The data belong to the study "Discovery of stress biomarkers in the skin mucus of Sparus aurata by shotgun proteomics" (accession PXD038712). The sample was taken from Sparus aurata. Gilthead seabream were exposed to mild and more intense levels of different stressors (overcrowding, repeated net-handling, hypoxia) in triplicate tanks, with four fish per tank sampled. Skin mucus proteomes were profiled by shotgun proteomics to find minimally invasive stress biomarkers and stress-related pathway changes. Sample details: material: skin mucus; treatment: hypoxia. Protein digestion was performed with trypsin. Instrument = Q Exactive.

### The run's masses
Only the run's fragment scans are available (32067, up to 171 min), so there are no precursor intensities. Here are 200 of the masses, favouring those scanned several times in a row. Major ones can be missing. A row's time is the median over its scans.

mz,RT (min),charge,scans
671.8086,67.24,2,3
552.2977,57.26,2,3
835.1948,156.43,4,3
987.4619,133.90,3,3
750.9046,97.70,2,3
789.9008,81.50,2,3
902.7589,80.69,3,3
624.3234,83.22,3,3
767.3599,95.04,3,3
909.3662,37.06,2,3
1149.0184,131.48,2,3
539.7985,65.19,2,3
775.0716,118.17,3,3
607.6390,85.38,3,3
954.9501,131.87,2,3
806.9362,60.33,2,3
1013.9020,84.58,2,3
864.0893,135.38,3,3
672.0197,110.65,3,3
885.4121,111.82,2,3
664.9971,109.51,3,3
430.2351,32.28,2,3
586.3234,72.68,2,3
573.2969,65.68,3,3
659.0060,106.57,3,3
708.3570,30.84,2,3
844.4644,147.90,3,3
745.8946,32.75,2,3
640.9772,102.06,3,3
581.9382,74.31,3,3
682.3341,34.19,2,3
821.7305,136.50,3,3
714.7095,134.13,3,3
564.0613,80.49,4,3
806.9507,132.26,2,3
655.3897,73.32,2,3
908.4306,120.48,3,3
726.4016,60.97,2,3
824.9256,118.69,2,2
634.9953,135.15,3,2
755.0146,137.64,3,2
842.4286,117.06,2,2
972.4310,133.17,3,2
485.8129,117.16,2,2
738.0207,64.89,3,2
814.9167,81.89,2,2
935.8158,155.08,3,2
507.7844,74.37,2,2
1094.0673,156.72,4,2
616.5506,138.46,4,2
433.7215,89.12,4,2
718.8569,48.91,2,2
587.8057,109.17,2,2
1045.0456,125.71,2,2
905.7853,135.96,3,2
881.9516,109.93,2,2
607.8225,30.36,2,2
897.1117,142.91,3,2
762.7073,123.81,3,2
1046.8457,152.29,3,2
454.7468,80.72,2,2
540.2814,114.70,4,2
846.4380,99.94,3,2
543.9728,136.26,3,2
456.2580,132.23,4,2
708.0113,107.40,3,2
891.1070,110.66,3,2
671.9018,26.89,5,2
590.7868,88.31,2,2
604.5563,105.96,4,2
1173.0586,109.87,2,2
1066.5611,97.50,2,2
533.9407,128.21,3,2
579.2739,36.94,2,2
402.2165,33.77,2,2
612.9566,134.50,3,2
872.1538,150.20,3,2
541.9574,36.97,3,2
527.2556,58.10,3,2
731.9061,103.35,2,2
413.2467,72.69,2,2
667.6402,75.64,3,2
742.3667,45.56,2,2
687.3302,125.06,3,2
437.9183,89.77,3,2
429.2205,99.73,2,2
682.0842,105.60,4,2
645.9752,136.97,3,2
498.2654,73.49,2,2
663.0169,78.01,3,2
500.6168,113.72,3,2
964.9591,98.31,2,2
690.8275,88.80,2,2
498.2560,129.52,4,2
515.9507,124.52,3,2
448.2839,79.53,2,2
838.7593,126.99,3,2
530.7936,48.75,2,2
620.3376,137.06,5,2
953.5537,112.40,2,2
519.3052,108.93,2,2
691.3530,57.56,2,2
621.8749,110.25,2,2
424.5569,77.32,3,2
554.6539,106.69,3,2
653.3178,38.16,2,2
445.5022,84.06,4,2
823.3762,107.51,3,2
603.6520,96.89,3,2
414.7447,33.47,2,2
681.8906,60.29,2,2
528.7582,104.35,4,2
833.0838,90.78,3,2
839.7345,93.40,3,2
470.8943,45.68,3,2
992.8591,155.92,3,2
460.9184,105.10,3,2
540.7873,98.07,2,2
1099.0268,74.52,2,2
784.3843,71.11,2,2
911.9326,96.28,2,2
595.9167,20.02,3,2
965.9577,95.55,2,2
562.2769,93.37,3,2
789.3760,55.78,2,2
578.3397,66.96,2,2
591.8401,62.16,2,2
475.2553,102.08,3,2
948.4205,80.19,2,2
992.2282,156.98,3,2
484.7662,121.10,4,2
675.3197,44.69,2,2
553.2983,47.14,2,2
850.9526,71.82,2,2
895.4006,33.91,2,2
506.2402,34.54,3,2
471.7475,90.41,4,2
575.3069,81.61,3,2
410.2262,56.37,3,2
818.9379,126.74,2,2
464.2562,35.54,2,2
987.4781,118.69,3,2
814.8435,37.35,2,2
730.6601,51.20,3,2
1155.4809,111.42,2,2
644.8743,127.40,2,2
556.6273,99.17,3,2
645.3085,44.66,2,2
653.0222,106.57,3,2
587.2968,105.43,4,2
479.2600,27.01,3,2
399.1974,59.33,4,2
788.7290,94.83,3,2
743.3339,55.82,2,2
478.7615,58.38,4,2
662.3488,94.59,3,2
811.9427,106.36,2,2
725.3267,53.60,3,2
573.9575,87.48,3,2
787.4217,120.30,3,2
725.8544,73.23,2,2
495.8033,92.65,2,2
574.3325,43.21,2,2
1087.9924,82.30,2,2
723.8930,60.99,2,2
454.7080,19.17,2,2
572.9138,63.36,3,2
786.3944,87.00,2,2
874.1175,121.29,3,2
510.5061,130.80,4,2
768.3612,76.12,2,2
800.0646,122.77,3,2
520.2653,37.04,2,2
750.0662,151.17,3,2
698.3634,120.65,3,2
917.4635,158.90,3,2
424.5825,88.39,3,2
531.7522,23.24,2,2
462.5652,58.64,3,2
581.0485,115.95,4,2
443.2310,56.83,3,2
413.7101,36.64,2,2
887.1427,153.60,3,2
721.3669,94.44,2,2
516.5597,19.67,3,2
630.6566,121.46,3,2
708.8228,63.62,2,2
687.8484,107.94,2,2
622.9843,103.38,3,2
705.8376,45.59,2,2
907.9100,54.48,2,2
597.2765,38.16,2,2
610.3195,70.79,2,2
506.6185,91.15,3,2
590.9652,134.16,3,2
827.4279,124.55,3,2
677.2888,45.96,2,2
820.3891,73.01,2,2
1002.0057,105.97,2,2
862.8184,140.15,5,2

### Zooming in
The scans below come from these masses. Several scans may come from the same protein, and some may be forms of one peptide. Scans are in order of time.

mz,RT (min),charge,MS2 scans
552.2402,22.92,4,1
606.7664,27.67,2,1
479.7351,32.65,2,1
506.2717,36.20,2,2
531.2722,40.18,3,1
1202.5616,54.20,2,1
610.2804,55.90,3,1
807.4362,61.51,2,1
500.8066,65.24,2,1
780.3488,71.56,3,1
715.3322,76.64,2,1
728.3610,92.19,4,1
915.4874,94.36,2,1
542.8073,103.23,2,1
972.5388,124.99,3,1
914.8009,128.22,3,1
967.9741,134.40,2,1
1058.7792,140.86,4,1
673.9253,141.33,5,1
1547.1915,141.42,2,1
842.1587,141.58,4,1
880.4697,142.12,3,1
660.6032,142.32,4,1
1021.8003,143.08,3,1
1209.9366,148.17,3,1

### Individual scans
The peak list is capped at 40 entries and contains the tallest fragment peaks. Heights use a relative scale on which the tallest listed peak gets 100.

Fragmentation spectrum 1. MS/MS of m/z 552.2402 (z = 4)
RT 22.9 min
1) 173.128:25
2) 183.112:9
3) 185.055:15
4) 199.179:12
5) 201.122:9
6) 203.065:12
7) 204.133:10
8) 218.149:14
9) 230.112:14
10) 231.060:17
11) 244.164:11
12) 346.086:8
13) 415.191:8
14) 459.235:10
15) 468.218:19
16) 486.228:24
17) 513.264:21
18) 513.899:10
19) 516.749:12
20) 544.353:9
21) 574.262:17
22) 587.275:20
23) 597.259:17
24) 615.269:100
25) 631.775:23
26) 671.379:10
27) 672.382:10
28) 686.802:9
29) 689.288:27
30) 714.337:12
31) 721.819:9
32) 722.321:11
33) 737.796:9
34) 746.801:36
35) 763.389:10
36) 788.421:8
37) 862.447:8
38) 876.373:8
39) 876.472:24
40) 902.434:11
Candidate peptides:
  EREAEVDDDDDEEDRVAAK: firm
Peak identities:
218.15,y2
544.35,y5
788.42,y7
459.24,y8++
516.75,y9++
574.26,y10++
631.78,y11++
689.29,y12++
746.80,y13++
415.19,b3
486.23,b4
615.27,b5
714.34,b6
201.12,y2-NH3
737.80,y13-H2O++
468.22,b4-H2O
597.26,b5-H2O
587.28,a5
203.07,int DD-CO
231.06,int DD
346.09,int DDD

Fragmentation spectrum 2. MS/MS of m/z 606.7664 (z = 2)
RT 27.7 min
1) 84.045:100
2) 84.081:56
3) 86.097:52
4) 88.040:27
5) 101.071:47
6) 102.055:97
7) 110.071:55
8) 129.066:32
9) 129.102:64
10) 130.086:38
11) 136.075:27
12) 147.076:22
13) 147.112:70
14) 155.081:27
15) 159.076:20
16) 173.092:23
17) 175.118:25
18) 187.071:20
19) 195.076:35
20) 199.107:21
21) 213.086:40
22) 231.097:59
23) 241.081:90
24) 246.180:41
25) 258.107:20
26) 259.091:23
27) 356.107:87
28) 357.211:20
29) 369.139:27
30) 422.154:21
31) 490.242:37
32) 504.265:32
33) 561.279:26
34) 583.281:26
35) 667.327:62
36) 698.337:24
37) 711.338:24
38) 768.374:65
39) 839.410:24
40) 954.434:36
Candidate peptides:
  EEDATYEEVK: firm
Peak identities:
147.11,y1
246.18,y2
504.27,y4
667.33,y5
768.37,y6
839.41,y7
954.43,y8
259.09,b2
129.10,y1-H2O
130.09,y1-NH3
357.21,y3-H2O
241.08,b2-H2O
356.11,b3-H2O
102.06,a1
231.10,a2
155.08,int AT-H2O
159.08,int DA-CO
173.09,int AT
187.07,int DA
422.15,int YEE
84.05,E-H2O immonium
84.08,K-NH3 immonium
88.04,D immonium
136.08,Y immonium

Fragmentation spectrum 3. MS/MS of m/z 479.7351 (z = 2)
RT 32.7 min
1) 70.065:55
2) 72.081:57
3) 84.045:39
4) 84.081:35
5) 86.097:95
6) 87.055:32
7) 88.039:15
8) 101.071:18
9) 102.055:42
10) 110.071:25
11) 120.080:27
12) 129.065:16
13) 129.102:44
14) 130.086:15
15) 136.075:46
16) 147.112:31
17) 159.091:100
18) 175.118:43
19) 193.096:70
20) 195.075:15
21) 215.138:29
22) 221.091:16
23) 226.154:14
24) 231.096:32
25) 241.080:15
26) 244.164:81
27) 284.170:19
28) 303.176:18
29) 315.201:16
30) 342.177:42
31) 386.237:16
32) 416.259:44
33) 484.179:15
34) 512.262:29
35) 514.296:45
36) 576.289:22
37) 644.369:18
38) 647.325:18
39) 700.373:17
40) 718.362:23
Candidate peptides:
  EEWGAAAPK: firm
Peak identities:
147.11,y1
244.16,y2
315.20,y3
386.24,y4
514.30,y6
700.37,y7
129.10,y1-H2O
130.09,y1-NH3
226.15,y2-H2O
342.18,y7-NH3++
241.08,b2-H2O
484.18,b4-H2O
102.06,a1
231.10,a2
70.07,P immonium
84.05,E-H2O immonium
84.08,K-NH3 immonium
159.09,W immonium

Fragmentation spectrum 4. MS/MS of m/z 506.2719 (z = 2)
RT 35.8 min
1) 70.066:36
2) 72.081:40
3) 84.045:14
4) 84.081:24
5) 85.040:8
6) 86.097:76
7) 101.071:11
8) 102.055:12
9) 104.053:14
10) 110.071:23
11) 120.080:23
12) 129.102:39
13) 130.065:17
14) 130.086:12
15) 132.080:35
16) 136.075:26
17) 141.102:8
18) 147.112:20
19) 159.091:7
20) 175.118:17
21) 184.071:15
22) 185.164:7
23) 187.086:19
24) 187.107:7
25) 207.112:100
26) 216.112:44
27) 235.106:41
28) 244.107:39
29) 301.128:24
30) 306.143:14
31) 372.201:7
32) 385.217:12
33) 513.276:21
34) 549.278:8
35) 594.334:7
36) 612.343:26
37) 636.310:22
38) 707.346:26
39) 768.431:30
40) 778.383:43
Candidate peptides:
  GWGVVGAHTK: firm
Peak identities:
147.11,y1
385.22,y3
513.28,y5
612.34,y6
768.43,y8
244.11,b2
301.13,b3
129.10,y1-H2O
130.09,y1-NH3
594.33,y6-H2O
216.11,a2
72.08,V immonium
84.08,K-NH3 immonium
110.07,H immonium
159.09,W immonium

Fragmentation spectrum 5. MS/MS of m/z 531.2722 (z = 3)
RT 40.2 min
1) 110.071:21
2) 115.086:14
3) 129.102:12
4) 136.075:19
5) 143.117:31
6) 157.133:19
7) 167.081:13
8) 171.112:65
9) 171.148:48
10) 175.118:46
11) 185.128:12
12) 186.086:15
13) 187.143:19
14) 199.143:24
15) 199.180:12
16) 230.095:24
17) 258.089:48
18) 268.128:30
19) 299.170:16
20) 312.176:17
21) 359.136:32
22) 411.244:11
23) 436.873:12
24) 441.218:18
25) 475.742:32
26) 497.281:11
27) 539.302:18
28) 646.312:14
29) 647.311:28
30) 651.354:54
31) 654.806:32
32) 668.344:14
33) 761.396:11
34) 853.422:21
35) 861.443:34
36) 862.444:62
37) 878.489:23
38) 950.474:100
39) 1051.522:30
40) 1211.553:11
Candidate peptides:
  VAIPC[Carbamidomethyl]TPGQEQVHR: firm
Peak identities:
175.12,y1
312.18,y2
411.24,y3
539.30,y4
668.34,y5
853.42,y7
950.47,y8
475.74,y8++
1051.52,y9
1211.55,y10
654.81,y11++
436.87,y11+++
171.11,b2
143.12,a2
157.13,int AI-CO
185.13,int AI
186.09,int GQ
230.10,int PC[Carbamidomethyl]-CO
258.09,int PC[Carbamidomethyl]
359.14,int PC[Carbamidomethyl]T
110.07,H immonium

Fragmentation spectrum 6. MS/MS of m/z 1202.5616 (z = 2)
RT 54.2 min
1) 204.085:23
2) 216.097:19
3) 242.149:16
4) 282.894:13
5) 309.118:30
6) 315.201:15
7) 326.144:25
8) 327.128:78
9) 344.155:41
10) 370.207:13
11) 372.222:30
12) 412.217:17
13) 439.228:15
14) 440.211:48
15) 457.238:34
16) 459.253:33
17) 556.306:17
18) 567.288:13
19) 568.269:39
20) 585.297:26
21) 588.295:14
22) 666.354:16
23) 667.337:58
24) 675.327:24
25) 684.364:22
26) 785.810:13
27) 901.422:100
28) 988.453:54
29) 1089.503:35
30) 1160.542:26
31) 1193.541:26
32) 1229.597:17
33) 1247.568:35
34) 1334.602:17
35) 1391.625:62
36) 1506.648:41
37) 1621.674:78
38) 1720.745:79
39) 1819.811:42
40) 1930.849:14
Candidate peptides:
  QSQLQVVDDGSSATSPESESGPAK: firm
Peak identities:
315.20,y3
372.22,y4
459.25,y5
588.30,y6
675.33,y7
901.42,y9
988.45,y10
1089.50,y11
1160.54,y12
1247.57,y13
1334.60,y14
1391.63,y15
1506.65,y16
1621.67,y17
1720.75,y18
1819.81,y19
216.10,b2
344.16,b3
457.24,b4
585.30,b5
684.36,b6
1930.85,y20-NH3
326.14,b3-H2O
327.13,b3-NH3
439.23,b4-H2O
440.21,b4-NH3
567.29,b5-H2O
568.27,b5-NH3
666.35,b6-H2O
667.34,b6-NH3
1193.54,prec-H2O++
242.15,int QL
370.21,int QLQ

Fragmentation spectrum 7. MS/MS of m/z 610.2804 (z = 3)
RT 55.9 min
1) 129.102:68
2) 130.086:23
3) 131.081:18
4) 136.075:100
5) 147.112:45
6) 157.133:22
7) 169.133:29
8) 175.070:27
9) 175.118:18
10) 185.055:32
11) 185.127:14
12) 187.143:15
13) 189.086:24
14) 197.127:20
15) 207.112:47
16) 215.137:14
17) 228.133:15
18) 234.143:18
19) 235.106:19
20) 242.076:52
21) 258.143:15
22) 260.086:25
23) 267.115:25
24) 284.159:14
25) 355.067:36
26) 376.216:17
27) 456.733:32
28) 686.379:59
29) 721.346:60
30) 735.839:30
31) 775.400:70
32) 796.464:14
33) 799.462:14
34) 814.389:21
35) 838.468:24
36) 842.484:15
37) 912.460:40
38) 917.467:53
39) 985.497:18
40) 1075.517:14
Candidate peptides:
  DSGVYTMYHGTSVANAR: good
Peak identities:
175.12,y1
775.40,y8
912.46,y9
456.73,y9++
1075.52,y10
735.84,y13++
260.09,b3
185.06,b2-H2O
242.08,b3-H2O
175.07,a2
258.14,int SVA
136.08,Y immonium

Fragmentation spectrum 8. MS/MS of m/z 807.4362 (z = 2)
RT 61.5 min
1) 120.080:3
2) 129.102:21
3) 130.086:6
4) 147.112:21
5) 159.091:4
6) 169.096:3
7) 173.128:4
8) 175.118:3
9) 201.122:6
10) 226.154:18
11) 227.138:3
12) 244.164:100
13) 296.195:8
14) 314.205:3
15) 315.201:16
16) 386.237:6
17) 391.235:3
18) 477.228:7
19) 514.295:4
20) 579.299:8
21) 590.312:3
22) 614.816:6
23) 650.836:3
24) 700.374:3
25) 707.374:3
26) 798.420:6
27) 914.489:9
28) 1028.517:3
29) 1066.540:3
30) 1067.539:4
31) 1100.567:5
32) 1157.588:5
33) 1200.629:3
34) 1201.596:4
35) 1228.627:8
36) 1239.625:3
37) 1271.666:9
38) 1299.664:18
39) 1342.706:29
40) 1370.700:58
Against scan 3, this peptide measures about 655.40 Da heavier. Recurring here: scan 3's y1, y2, y3, y4, y6 and y7.
Candidate peptides:
  VTIVSREEWGAAAPK: firm
Peak identities:
147.11,y1
244.16,y2
315.20,y3
386.24,y4
514.30,y6
700.37,y7
1201.60,y11
650.84,y12++
707.37,y13++
201.12,b2
314.21,b3
914.49,b8
1100.57,b9
1157.59,b10
579.30,b10++
1228.63,b11
614.82,b11++
1299.66,b12
1370.70,b13
129.10,y1-H2O
130.09,y1-NH3
226.15,y2-H2O
227.14,y2-NH3
296.20,b3-H2O
173.13,a2
1200.63,a11
1271.67,a12
1342.71,a13
798.42,prec-H2O++
169.10,int AP
159.09,W immonium

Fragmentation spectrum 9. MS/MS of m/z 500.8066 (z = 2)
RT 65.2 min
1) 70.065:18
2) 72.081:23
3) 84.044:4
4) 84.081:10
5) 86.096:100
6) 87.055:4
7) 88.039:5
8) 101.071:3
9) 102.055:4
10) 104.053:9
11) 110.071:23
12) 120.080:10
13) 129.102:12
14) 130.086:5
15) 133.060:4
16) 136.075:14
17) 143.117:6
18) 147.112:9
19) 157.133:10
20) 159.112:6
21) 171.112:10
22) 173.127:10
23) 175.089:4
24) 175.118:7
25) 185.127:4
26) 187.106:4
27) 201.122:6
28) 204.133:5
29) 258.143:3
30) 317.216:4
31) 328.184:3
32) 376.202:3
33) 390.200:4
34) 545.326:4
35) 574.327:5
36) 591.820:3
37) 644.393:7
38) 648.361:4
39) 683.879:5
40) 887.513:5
Candidate peptides:
  IGSVVEVIGK: firm
Peak identities:
147.11,y1
204.13,y2
317.22,y3
545.33,y5
644.39,y6
887.51,y9
171.11,b2
258.14,b3
129.10,y1-H2O
130.09,y1-NH3
187.11,y2-NH3
143.12,a2
328.18,int VVE
72.08,V immonium
84.04,E-H2O immonium
84.08,K-NH3 immonium
86.10,L/I immonium
102.06,E immonium

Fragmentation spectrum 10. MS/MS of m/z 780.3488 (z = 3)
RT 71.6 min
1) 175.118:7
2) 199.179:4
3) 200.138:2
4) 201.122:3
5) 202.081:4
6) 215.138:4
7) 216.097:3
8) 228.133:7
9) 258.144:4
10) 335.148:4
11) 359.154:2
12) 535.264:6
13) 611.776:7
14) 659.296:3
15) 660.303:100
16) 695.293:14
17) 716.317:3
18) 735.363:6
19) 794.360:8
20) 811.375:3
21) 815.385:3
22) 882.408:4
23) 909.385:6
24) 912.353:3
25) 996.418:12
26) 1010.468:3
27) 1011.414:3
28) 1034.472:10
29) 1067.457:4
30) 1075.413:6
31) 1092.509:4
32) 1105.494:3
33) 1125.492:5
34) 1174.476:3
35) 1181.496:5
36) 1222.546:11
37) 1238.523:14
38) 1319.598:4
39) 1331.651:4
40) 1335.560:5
Candidate peptides:
  NSSGVDVGVASQGGGASDVC[Carbamidomethyl]SLC[Carbamidomethyl]R: firm
Peak identities:
175.12,y1
335.15,y2
535.26,y4
695.29,y5
794.36,y6
909.39,y7
996.42,y8
1067.46,y9
1181.50,y11
1238.52,y12
202.08,b2
659.30,b7
716.32,b8
815.39,b9
216.10,int GAS
228.13,int GVA
258.14,int VAS
359.15,int SGVD

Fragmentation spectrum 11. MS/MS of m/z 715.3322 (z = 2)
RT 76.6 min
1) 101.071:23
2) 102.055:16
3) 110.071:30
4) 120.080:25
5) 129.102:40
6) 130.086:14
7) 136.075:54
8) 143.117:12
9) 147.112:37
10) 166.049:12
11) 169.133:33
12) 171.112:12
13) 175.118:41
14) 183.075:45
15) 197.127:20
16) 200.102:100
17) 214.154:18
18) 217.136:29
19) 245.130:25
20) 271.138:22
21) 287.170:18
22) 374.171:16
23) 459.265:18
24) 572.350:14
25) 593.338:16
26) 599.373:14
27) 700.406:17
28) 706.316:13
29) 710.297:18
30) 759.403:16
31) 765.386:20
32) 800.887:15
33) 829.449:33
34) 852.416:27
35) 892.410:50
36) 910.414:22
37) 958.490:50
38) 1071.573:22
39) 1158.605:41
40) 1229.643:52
Candidate peptides:
  QLDYSISDEMTK: good
Peak identities:
147.11,y1
710.30,y6
910.41,y8
129.10,y1-H2O
130.09,y1-NH3
892.41,y8-H2O
101.07,a1
214.15,a2
706.32,prec-H2O++
102.06,E immonium
136.08,Y immonium

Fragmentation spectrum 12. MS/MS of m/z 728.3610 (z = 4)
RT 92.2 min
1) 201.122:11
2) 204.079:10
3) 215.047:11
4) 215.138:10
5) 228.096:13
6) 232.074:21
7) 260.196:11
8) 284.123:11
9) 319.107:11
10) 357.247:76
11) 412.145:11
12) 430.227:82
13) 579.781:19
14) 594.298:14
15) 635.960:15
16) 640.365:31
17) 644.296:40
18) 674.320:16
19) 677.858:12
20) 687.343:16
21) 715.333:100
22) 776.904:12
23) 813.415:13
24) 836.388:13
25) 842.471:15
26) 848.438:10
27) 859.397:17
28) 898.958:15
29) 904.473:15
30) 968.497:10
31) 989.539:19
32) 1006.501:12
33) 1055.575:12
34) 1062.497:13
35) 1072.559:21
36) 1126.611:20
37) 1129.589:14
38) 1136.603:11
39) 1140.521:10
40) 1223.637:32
Candidate peptides:
  RQETEAPSSQTASASHLDLNFPLPGEK: good
Peak identities:
430.23,y4
640.37,y6
1129.59,y10
848.44,y16++
898.96,y17++
1006.50,y19++
644.30,b5
715.33,b6
1062.50,b20++
687.34,a6
284.12,int PGE

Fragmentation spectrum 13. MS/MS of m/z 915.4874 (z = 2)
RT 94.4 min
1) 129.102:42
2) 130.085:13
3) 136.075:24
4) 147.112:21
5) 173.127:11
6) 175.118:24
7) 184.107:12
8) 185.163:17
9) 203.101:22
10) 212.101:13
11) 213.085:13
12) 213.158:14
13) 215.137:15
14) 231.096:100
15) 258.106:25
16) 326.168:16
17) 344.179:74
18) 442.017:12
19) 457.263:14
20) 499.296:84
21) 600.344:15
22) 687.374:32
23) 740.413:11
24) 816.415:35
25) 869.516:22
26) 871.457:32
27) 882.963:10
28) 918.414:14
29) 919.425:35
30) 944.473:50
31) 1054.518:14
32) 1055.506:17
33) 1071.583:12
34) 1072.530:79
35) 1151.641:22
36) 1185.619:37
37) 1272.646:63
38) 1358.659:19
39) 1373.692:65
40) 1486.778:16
Candidate peptides:
  TELLTSIQQESTPNIR: firm
Peak identities:
175.12,y1
499.30,y4
600.34,y5
687.37,y6
816.42,y7
944.47,y8
1072.53,y9
1185.62,y10
1272.65,y11
1373.69,y12
1486.78,y13
231.10,b2
344.18,b3
457.26,b4
1054.52,y9-H2O
1055.51,y9-NH3
213.09,b2-H2O
326.17,b3-H2O
740.41,b7-H2O
203.10,a2
184.11,int PN-CO
212.10,int PN
215.14,int LT
258.11,int QE

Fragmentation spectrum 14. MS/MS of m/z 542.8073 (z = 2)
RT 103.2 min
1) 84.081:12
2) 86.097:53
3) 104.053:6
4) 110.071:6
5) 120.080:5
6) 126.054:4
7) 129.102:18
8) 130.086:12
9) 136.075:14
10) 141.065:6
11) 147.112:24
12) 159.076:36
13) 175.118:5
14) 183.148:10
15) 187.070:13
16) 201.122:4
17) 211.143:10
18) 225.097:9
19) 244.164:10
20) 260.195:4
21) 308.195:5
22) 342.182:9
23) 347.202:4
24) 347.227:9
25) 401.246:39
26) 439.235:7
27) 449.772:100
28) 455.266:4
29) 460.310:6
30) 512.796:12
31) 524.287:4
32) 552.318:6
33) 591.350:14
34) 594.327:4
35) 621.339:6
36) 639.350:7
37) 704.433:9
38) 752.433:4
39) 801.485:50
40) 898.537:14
Candidate peptides:
  DAPPIMISLK: firm
Peak identities:
147.11,y1
260.20,y2
347.23,y3
460.31,y4
591.35,y5
704.43,y6
801.49,y7
401.25,y7++
898.54,y8
449.77,y8++
187.07,b2
129.10,y1-H2O
130.09,y1-NH3
159.08,a2
183.15,int PI-CO
201.12,int IS
211.14,int PI
308.20,int PPI
342.18,int PIM
439.24,int PPIM
455.27,int PIMI
552.32,int PPIMI
639.35,int PPIMIS
84.08,K-NH3 immonium
86.10,L/I immonium
104.05,M immonium

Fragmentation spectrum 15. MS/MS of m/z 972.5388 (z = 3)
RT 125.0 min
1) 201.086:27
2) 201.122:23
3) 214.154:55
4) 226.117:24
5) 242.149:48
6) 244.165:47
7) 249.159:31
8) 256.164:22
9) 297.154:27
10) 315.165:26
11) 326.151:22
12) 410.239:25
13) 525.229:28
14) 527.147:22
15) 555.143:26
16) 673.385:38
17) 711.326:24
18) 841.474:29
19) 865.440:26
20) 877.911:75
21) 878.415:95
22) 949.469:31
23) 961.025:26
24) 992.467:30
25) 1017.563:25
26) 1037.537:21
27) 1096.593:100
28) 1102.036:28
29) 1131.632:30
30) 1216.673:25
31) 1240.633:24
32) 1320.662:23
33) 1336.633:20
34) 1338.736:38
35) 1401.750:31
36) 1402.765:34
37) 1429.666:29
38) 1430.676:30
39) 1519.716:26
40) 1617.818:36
Candidate peptides:
  QIGADGLNLLINNAAVNKPASPAPLSATGK: tentative
Peak identities:
673.39,y7
841.47,y9
1096.59,y12
1338.74,y14
961.03,y20++
1017.56,y21++
242.15,b2
525.23,b6-NH3
865.44,b9-NH3
214.15,a2

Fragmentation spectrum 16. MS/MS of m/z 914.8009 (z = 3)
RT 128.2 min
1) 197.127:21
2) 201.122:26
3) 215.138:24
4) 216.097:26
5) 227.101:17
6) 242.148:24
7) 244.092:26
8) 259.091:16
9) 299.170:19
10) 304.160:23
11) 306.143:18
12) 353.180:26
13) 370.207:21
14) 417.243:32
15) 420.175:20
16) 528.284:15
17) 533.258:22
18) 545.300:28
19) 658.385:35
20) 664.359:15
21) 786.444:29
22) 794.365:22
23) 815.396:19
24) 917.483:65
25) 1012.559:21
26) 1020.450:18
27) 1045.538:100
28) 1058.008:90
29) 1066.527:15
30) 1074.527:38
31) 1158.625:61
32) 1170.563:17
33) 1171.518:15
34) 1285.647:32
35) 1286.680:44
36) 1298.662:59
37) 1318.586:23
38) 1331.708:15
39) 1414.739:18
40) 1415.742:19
Candidate peptides:
  SAGGQLSSGPSASQLQQLQMQLQLER: good
Peak identities:
304.16,y2
417.24,y3
545.30,y4
658.39,y5
786.44,y6
917.48,y7
1045.54,y8
1158.63,y9
1286.68,y10
1414.74,y11
216.10,b3
201.12,int LS
242.15,int QL
299.17,int GQL
370.21,int QLQ
1415.74,y11 M+1

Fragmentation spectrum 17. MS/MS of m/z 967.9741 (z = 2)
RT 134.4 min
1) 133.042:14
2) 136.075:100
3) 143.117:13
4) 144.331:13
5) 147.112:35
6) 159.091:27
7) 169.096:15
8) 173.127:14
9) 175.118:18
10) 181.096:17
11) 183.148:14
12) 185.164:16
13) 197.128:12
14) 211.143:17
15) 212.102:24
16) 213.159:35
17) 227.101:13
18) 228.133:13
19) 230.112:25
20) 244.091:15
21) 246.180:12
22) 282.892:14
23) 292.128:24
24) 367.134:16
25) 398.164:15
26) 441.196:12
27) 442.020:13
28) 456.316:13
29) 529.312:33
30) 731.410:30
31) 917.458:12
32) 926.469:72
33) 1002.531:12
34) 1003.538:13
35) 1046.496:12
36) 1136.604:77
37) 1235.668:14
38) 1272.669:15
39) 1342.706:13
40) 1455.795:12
Candidate peptides:
  QTFYC[Carbamidomethyl]VPIPGENPWVK: good
Peak identities:
147.11,y1
246.18,y2
529.31,y4
926.47,y8
1136.60,y10
1235.67,y11
230.11,b2
212.10,b2-H2O
183.15,int PI-CO
197.13,int VP
211.14,int PI
244.09,int EN
398.16,int PGEN
133.04,C(cam) immonium
136.08,Y immonium
159.09,W immonium

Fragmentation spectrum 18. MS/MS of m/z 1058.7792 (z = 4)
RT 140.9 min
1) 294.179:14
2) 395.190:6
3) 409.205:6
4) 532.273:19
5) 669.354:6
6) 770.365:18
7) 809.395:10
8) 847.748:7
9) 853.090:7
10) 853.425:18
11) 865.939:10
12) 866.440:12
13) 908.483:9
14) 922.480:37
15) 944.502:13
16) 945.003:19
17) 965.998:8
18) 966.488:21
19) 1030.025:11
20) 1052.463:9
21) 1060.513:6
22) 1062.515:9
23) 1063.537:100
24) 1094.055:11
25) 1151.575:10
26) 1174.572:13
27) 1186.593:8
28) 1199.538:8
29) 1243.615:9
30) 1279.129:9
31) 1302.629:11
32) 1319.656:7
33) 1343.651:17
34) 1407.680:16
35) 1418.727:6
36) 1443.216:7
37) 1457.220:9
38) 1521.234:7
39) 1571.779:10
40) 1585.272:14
Candidate peptides:
  YRELTAGLQEANRDLISQQNANAEQVQQPPAELFDFK: firm
Peak identities:
294.18,y2
409.21,y3
669.35,y5
966.49,y8
1063.54,y9
532.27,y9++
1319.66,y11
1418.73,y12
809.40,b14++
865.94,b15++
922.48,b16++
966.00,b17++
1030.03,b18++
1094.06,b19++
1186.59,b21++
1243.62,b22++
1279.13,b23++
853.09,b23+++
1343.65,b24++
1407.68,b25++
1457.22,b26++
1521.23,b27++
1585.27,b28++
1174.57,y10-NH3
1302.63,y11-NH3
395.19,int PPAE
853.43,b23+++ M+1
866.44,b15++ M+1

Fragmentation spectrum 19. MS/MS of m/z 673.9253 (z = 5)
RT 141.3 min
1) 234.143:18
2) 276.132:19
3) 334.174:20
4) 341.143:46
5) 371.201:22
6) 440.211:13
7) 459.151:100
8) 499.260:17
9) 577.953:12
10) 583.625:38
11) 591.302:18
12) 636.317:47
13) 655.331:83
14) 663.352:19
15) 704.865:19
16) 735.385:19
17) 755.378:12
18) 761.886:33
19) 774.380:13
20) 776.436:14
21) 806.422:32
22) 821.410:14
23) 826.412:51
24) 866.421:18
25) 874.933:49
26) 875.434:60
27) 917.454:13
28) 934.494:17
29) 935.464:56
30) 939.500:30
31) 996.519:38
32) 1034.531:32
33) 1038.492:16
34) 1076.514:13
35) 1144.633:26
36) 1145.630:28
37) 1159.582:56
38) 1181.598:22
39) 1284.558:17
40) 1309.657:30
Candidate peptides:
  GYIANLGHGLYPDMDPENVGAFVEAVHQHSK: firm
Peak identities:
234.14,y2
371.20,y3
499.26,y4
636.32,y5
735.39,y6
806.42,y7
935.46,y8
1034.53,y9
1181.60,y10
591.30,y10++
1309.66,y12
655.33,y12++
704.87,y13++
761.89,y14++
874.93,y16++
583.63,y16+++
334.17,b3
826.41,b8
996.52,b10
1159.58,b11
917.45,y8-H2O
276.13,int GAF
341.14,int PEN
440.21,int PENV
459.15,int PDMD
875.43,y16++ M+1

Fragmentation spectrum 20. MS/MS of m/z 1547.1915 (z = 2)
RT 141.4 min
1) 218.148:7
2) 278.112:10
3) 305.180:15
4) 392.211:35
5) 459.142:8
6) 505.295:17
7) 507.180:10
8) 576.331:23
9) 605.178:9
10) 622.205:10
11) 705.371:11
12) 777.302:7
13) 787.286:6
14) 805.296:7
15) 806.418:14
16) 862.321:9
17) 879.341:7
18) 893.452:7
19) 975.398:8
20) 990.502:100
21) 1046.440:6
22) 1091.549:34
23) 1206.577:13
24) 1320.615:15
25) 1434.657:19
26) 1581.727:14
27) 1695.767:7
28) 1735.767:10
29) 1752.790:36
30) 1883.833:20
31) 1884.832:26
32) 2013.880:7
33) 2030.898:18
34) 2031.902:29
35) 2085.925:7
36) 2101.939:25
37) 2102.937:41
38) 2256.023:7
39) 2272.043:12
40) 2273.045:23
Candidate peptides:
  YNNDDSLGIAFMGNFNNDTPSTEALSSAK: firm
Peak identities:
218.15,y2
305.18,y3
392.21,y4
505.30,y5
576.33,y6
705.37,y7
806.42,y8
893.45,y9
990.50,y10
1091.55,y11
1206.58,y12
1320.62,y13
1434.66,y14
1581.73,y15
1695.77,y16
1752.79,y17
1883.83,y18
2030.90,y19
2101.94,y20
2272.04,y22
278.11,b2
507.18,b4
622.21,b5
879.34,b8
1735.77,y17-NH3
2013.88,y19-NH3
605.18,b5-NH3
805.30,b7-NH3
862.32,b8-NH3
975.40,b9-NH3
1046.44,b10-NH3
459.14,int NNDD
1884.83,y18 M+1
2031.90,y19 M+1
2102.94,y20 M+1
2273.05,y22 M+1

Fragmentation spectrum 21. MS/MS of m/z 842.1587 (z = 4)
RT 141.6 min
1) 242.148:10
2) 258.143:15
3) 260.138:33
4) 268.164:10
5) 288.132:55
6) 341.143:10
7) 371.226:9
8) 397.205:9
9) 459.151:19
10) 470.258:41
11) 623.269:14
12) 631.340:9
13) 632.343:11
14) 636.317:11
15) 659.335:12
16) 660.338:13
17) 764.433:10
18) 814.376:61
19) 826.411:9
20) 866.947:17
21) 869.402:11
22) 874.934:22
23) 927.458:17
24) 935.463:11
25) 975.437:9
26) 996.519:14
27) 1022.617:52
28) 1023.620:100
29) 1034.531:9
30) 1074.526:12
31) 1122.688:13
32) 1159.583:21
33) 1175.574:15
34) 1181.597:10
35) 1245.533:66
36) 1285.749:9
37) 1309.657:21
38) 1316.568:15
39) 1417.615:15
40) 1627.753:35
Same neutral mass as scan 19, at another charge and at about the same time. The peaks in common include scan 19's b10, b11, y5, y8, y9, y10, y12 and y16++.
Candidate peptides:
  GYIANLGHGLYPDMDPENVGAFVEAVHQHSK: good
Peak identities:
636.32,y5
935.46,y8
1034.53,y9
1181.60,y10
1309.66,y12
874.93,y16++
826.41,b8
996.52,b10
1159.58,b11
341.14,int PEN
459.15,int PDMD

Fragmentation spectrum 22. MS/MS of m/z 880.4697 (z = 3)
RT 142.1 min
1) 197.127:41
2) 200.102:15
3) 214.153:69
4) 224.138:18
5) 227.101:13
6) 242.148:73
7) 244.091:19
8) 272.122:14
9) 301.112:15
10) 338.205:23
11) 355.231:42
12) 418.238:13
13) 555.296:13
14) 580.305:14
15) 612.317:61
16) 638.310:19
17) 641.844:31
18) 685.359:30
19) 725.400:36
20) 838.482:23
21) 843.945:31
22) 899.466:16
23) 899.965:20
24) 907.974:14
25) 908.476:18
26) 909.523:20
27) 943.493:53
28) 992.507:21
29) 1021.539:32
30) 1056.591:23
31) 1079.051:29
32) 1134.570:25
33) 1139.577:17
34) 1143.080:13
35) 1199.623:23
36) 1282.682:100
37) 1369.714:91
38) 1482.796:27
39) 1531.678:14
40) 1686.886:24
Candidate peptides:
  QLLQDGVAQGFISPEFALLGHRDK: firm
Peak identities:
418.24,y3
555.30,y4
612.32,y5
725.40,y6
838.48,y7
909.52,y8
1056.59,y9
1282.68,y11
641.84,y11++
1369.71,y12
685.36,y12++
1482.80,y13
1686.89,y15
843.95,y15++
907.97,y16++
943.49,y17++
1021.54,y19++
1079.05,y20++
1143.08,y21++
1199.62,y22++
242.15,b2
355.23,b3
899.47,y16-NH3++
1134.57,y21-NH3++
224.14,b2-H2O
338.21,b3-NH3
580.31,b5-H2O
638.31,b6-NH3
992.51,b10-H2O
1139.58,b11-H2O
214.15,a2
200.10,int AQ
227.10,int PE
244.09,int QD
272.12,int DGV
301.11,int QDG
899.97,y16-NH3++ M+1
908.48,y16++ M+1

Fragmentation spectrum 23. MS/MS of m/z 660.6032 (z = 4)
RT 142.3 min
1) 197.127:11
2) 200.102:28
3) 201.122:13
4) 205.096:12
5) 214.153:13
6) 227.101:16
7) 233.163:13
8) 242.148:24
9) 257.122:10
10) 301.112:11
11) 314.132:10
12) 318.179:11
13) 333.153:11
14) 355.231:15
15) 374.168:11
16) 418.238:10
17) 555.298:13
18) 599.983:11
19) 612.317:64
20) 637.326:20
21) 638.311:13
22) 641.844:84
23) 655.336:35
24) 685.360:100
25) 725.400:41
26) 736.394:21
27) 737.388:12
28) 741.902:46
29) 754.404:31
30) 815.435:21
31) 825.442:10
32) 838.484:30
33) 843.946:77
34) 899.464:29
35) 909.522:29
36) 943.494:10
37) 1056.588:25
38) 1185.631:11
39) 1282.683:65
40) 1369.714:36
Same neutral mass as scan 22, at another charge and at about the same time. Shared peaks include that scan's y8, y9, y11, y11++, y12, y12++, y15++ and y17++.
Candidate peptides:
  QLLQDGVAQGFISPEFALLGHRDK: firm
Peak identities:
418.24,y3
555.30,y4
612.32,y5
725.40,y6
838.48,y7
909.52,y8
1056.59,y9
1185.63,y10
1282.68,y11
641.84,y11++
1369.71,y12
685.36,y12++
741.90,y13++
815.44,y14++
843.95,y15++
943.49,y17++
242.15,b2
355.23,b3
655.34,b6
754.40,b7
825.44,b8
899.46,y16-NH3++
637.33,b6-H2O
638.31,b6-NH3
736.39,b7-H2O
214.15,a2
200.10,int AQ
201.12,int IS
205.10,int GF
227.10,int PE
257.12,int AQG
301.11,int QDG
314.13,int SPE
318.18,int GFI
333.15,int QGF
374.17,int PEF

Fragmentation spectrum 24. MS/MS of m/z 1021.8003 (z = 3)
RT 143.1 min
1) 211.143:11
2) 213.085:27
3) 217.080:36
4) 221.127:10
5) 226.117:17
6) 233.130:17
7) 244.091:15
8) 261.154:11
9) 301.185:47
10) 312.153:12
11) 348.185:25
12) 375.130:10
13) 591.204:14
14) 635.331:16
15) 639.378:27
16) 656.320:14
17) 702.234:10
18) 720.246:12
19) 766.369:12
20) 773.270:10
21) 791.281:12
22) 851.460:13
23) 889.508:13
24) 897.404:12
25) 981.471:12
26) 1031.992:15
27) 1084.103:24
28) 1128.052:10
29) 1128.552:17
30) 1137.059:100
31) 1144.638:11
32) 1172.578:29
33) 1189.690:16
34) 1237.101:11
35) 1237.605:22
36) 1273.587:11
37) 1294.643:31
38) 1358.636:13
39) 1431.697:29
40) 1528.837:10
Candidate peptides:
  TDMGGEEAPLTTQDSVHGMLNLMSSLSNK: good
Peak identities:
261.15,y2
348.19,y3
635.33,y6
766.37,y7
1294.64,y12
1431.70,y13
981.47,y18++
1031.99,y19++
1137.06,y21++
1172.58,y22++
1237.10,y23++
1358.64,y26++
217.08,b2
591.20,b6
720.25,b7
791.28,b8
1128.05,y21-H2O++
1128.55,y21-NH3++
702.23,b7-H2O
773.27,b8-H2O
211.14,int PL
244.09,int QD
375.13,int MGGE
656.32,int PLTTQD
1237.61,y23++ M+1

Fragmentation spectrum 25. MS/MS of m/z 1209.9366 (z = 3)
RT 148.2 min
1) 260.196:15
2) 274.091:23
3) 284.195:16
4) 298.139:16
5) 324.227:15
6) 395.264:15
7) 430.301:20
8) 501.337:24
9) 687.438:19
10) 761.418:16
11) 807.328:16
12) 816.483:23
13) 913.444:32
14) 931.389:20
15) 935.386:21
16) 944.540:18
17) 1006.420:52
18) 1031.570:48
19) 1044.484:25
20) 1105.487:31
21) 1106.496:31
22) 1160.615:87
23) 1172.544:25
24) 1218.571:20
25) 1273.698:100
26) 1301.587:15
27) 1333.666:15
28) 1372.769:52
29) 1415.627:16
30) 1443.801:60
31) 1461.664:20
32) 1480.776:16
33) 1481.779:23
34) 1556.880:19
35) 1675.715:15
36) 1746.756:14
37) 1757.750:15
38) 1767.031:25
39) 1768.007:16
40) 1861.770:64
Candidate peptides:
  LSRDQANQMQENMEADPLLAVLESQESVAGLLK: firm
Peak identities:
260.20,y2
430.30,y4
501.34,y5
687.44,y7
816.48,y8
944.54,y9
1031.57,y10
1160.62,y11
1273.70,y12
1372.77,y13
1443.80,y14
1556.88,y15
1767.03,y17
913.44,b8
1044.48,b9
1172.54,b10
1301.59,b11
1415.63,b12
1675.72,b14
1746.76,b15
1861.77,b16
931.39,b16++
284.20,int LAV
324.23,int PLL
395.26,int PLLA

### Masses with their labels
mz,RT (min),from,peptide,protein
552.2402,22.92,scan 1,EREAEVDDDDDEEDRVAAK,USP39
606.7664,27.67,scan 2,EEDATYEEVK,CDC37
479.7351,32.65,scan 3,EEWGAAAPK,pglyrp5
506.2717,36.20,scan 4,GWGVVGAHTK,pglyrp5
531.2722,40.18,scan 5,VAIPC[Carbamidomethyl]TPGQEQVHR,DCTN1
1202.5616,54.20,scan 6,QSQLQVVDDGSSATSPESESGPAK,DCTN1
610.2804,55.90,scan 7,DSGVYTMYHGTSVANAR,Grass carp reovirus (GCRV)-induced gene 2p (A0A671Y0D0)
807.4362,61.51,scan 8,VTIVSREEWGAAAPK,pglyrp5
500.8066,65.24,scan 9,IGSVVEVIGK,DCTN1
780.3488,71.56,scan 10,NSSGVDVGVASQGGGASDVC[Carbamidomethyl]SLC[Carbamidomethyl]R,Grass carp reovirus (GCRV)-induced gene 2p (A0A671Y0D0)
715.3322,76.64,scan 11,QLDYSISDEMTK,MCMBP
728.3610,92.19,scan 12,RQETEAPSSQTASASHLDLNFPLPGEK,MCMBP
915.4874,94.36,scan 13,TELLTSIQQESTPNIR,IPO5
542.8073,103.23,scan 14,DAPPIMISLK,coro1a
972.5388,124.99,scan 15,QIGADGLNLLINNAAVNKPASPAPLSATGK (uncertain),"Zgc:158868 (A0A671Y4L5), if the peptide is right"
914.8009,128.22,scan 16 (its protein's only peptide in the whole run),SAGGQLSSGPSASQLQQLQMQLQLER,KCMF1 (rests on one peptide)
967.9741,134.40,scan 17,QTFYC[Carbamidomethyl]VPIPGENPWVK,MCMBP
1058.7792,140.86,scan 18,YRELTAGLQEANRDLISQQNANAEQVQQPPAELFDFK,DCTN1
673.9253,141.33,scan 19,GYIANLGHGLYPDMDPENVGAFVEAVHQHSK,UROD
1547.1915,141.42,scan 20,YNNDDSLGIAFMGNFNNDTPSTEALSSAK,pglyrp5
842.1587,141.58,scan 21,GYIANLGHGLYPDMDPENVGAFVEAVHQHSK,UROD
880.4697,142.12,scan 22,QLLQDGVAQGFISPEFALLGHRDK,pglyrp5
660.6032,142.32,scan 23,QLLQDGVAQGFISPEFALLGHRDK,pglyrp5
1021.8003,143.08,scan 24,TDMGGEEAPLTTQDSVHGMLNLMSSLSNK,Zgc:158868 (A0A671Y4L5)
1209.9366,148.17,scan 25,LSRDQANQMQENMEADPLLAVLESQESVAGLLK,PPP6R2

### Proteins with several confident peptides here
- Scans 3, 4, 8, 20, 22 and 23: 5 peptides of Peptidoglycan recognition protein 5 (pglyrp5, A0A671V1U8). These scans cover residues 5-19 and 85-147 of its 168 residues.
- Scans 5, 6, 9 and 18: 4 peptides of Dynactin subunit 1 (DCTN1, A0A671VPS1). These scans cover residues 15-24, 77-100, 509-545 and 1231-1244 of its 1261 residues.
- Scans 7 and 10: 2 peptides of Grass carp reovirus (GCRV)-induced gene 2p (A0A671Y0D0). These scans cover residues 28-44 and 170-193 of its 230 residues.
- Scans 11, 12 and 17: 3 peptides of Mini-chromosome maintenance complex-binding protein (MCMBP, A0A671XTQ0). These scans cover residues 125-140, 202-228 and 551-562 of its 633 residues.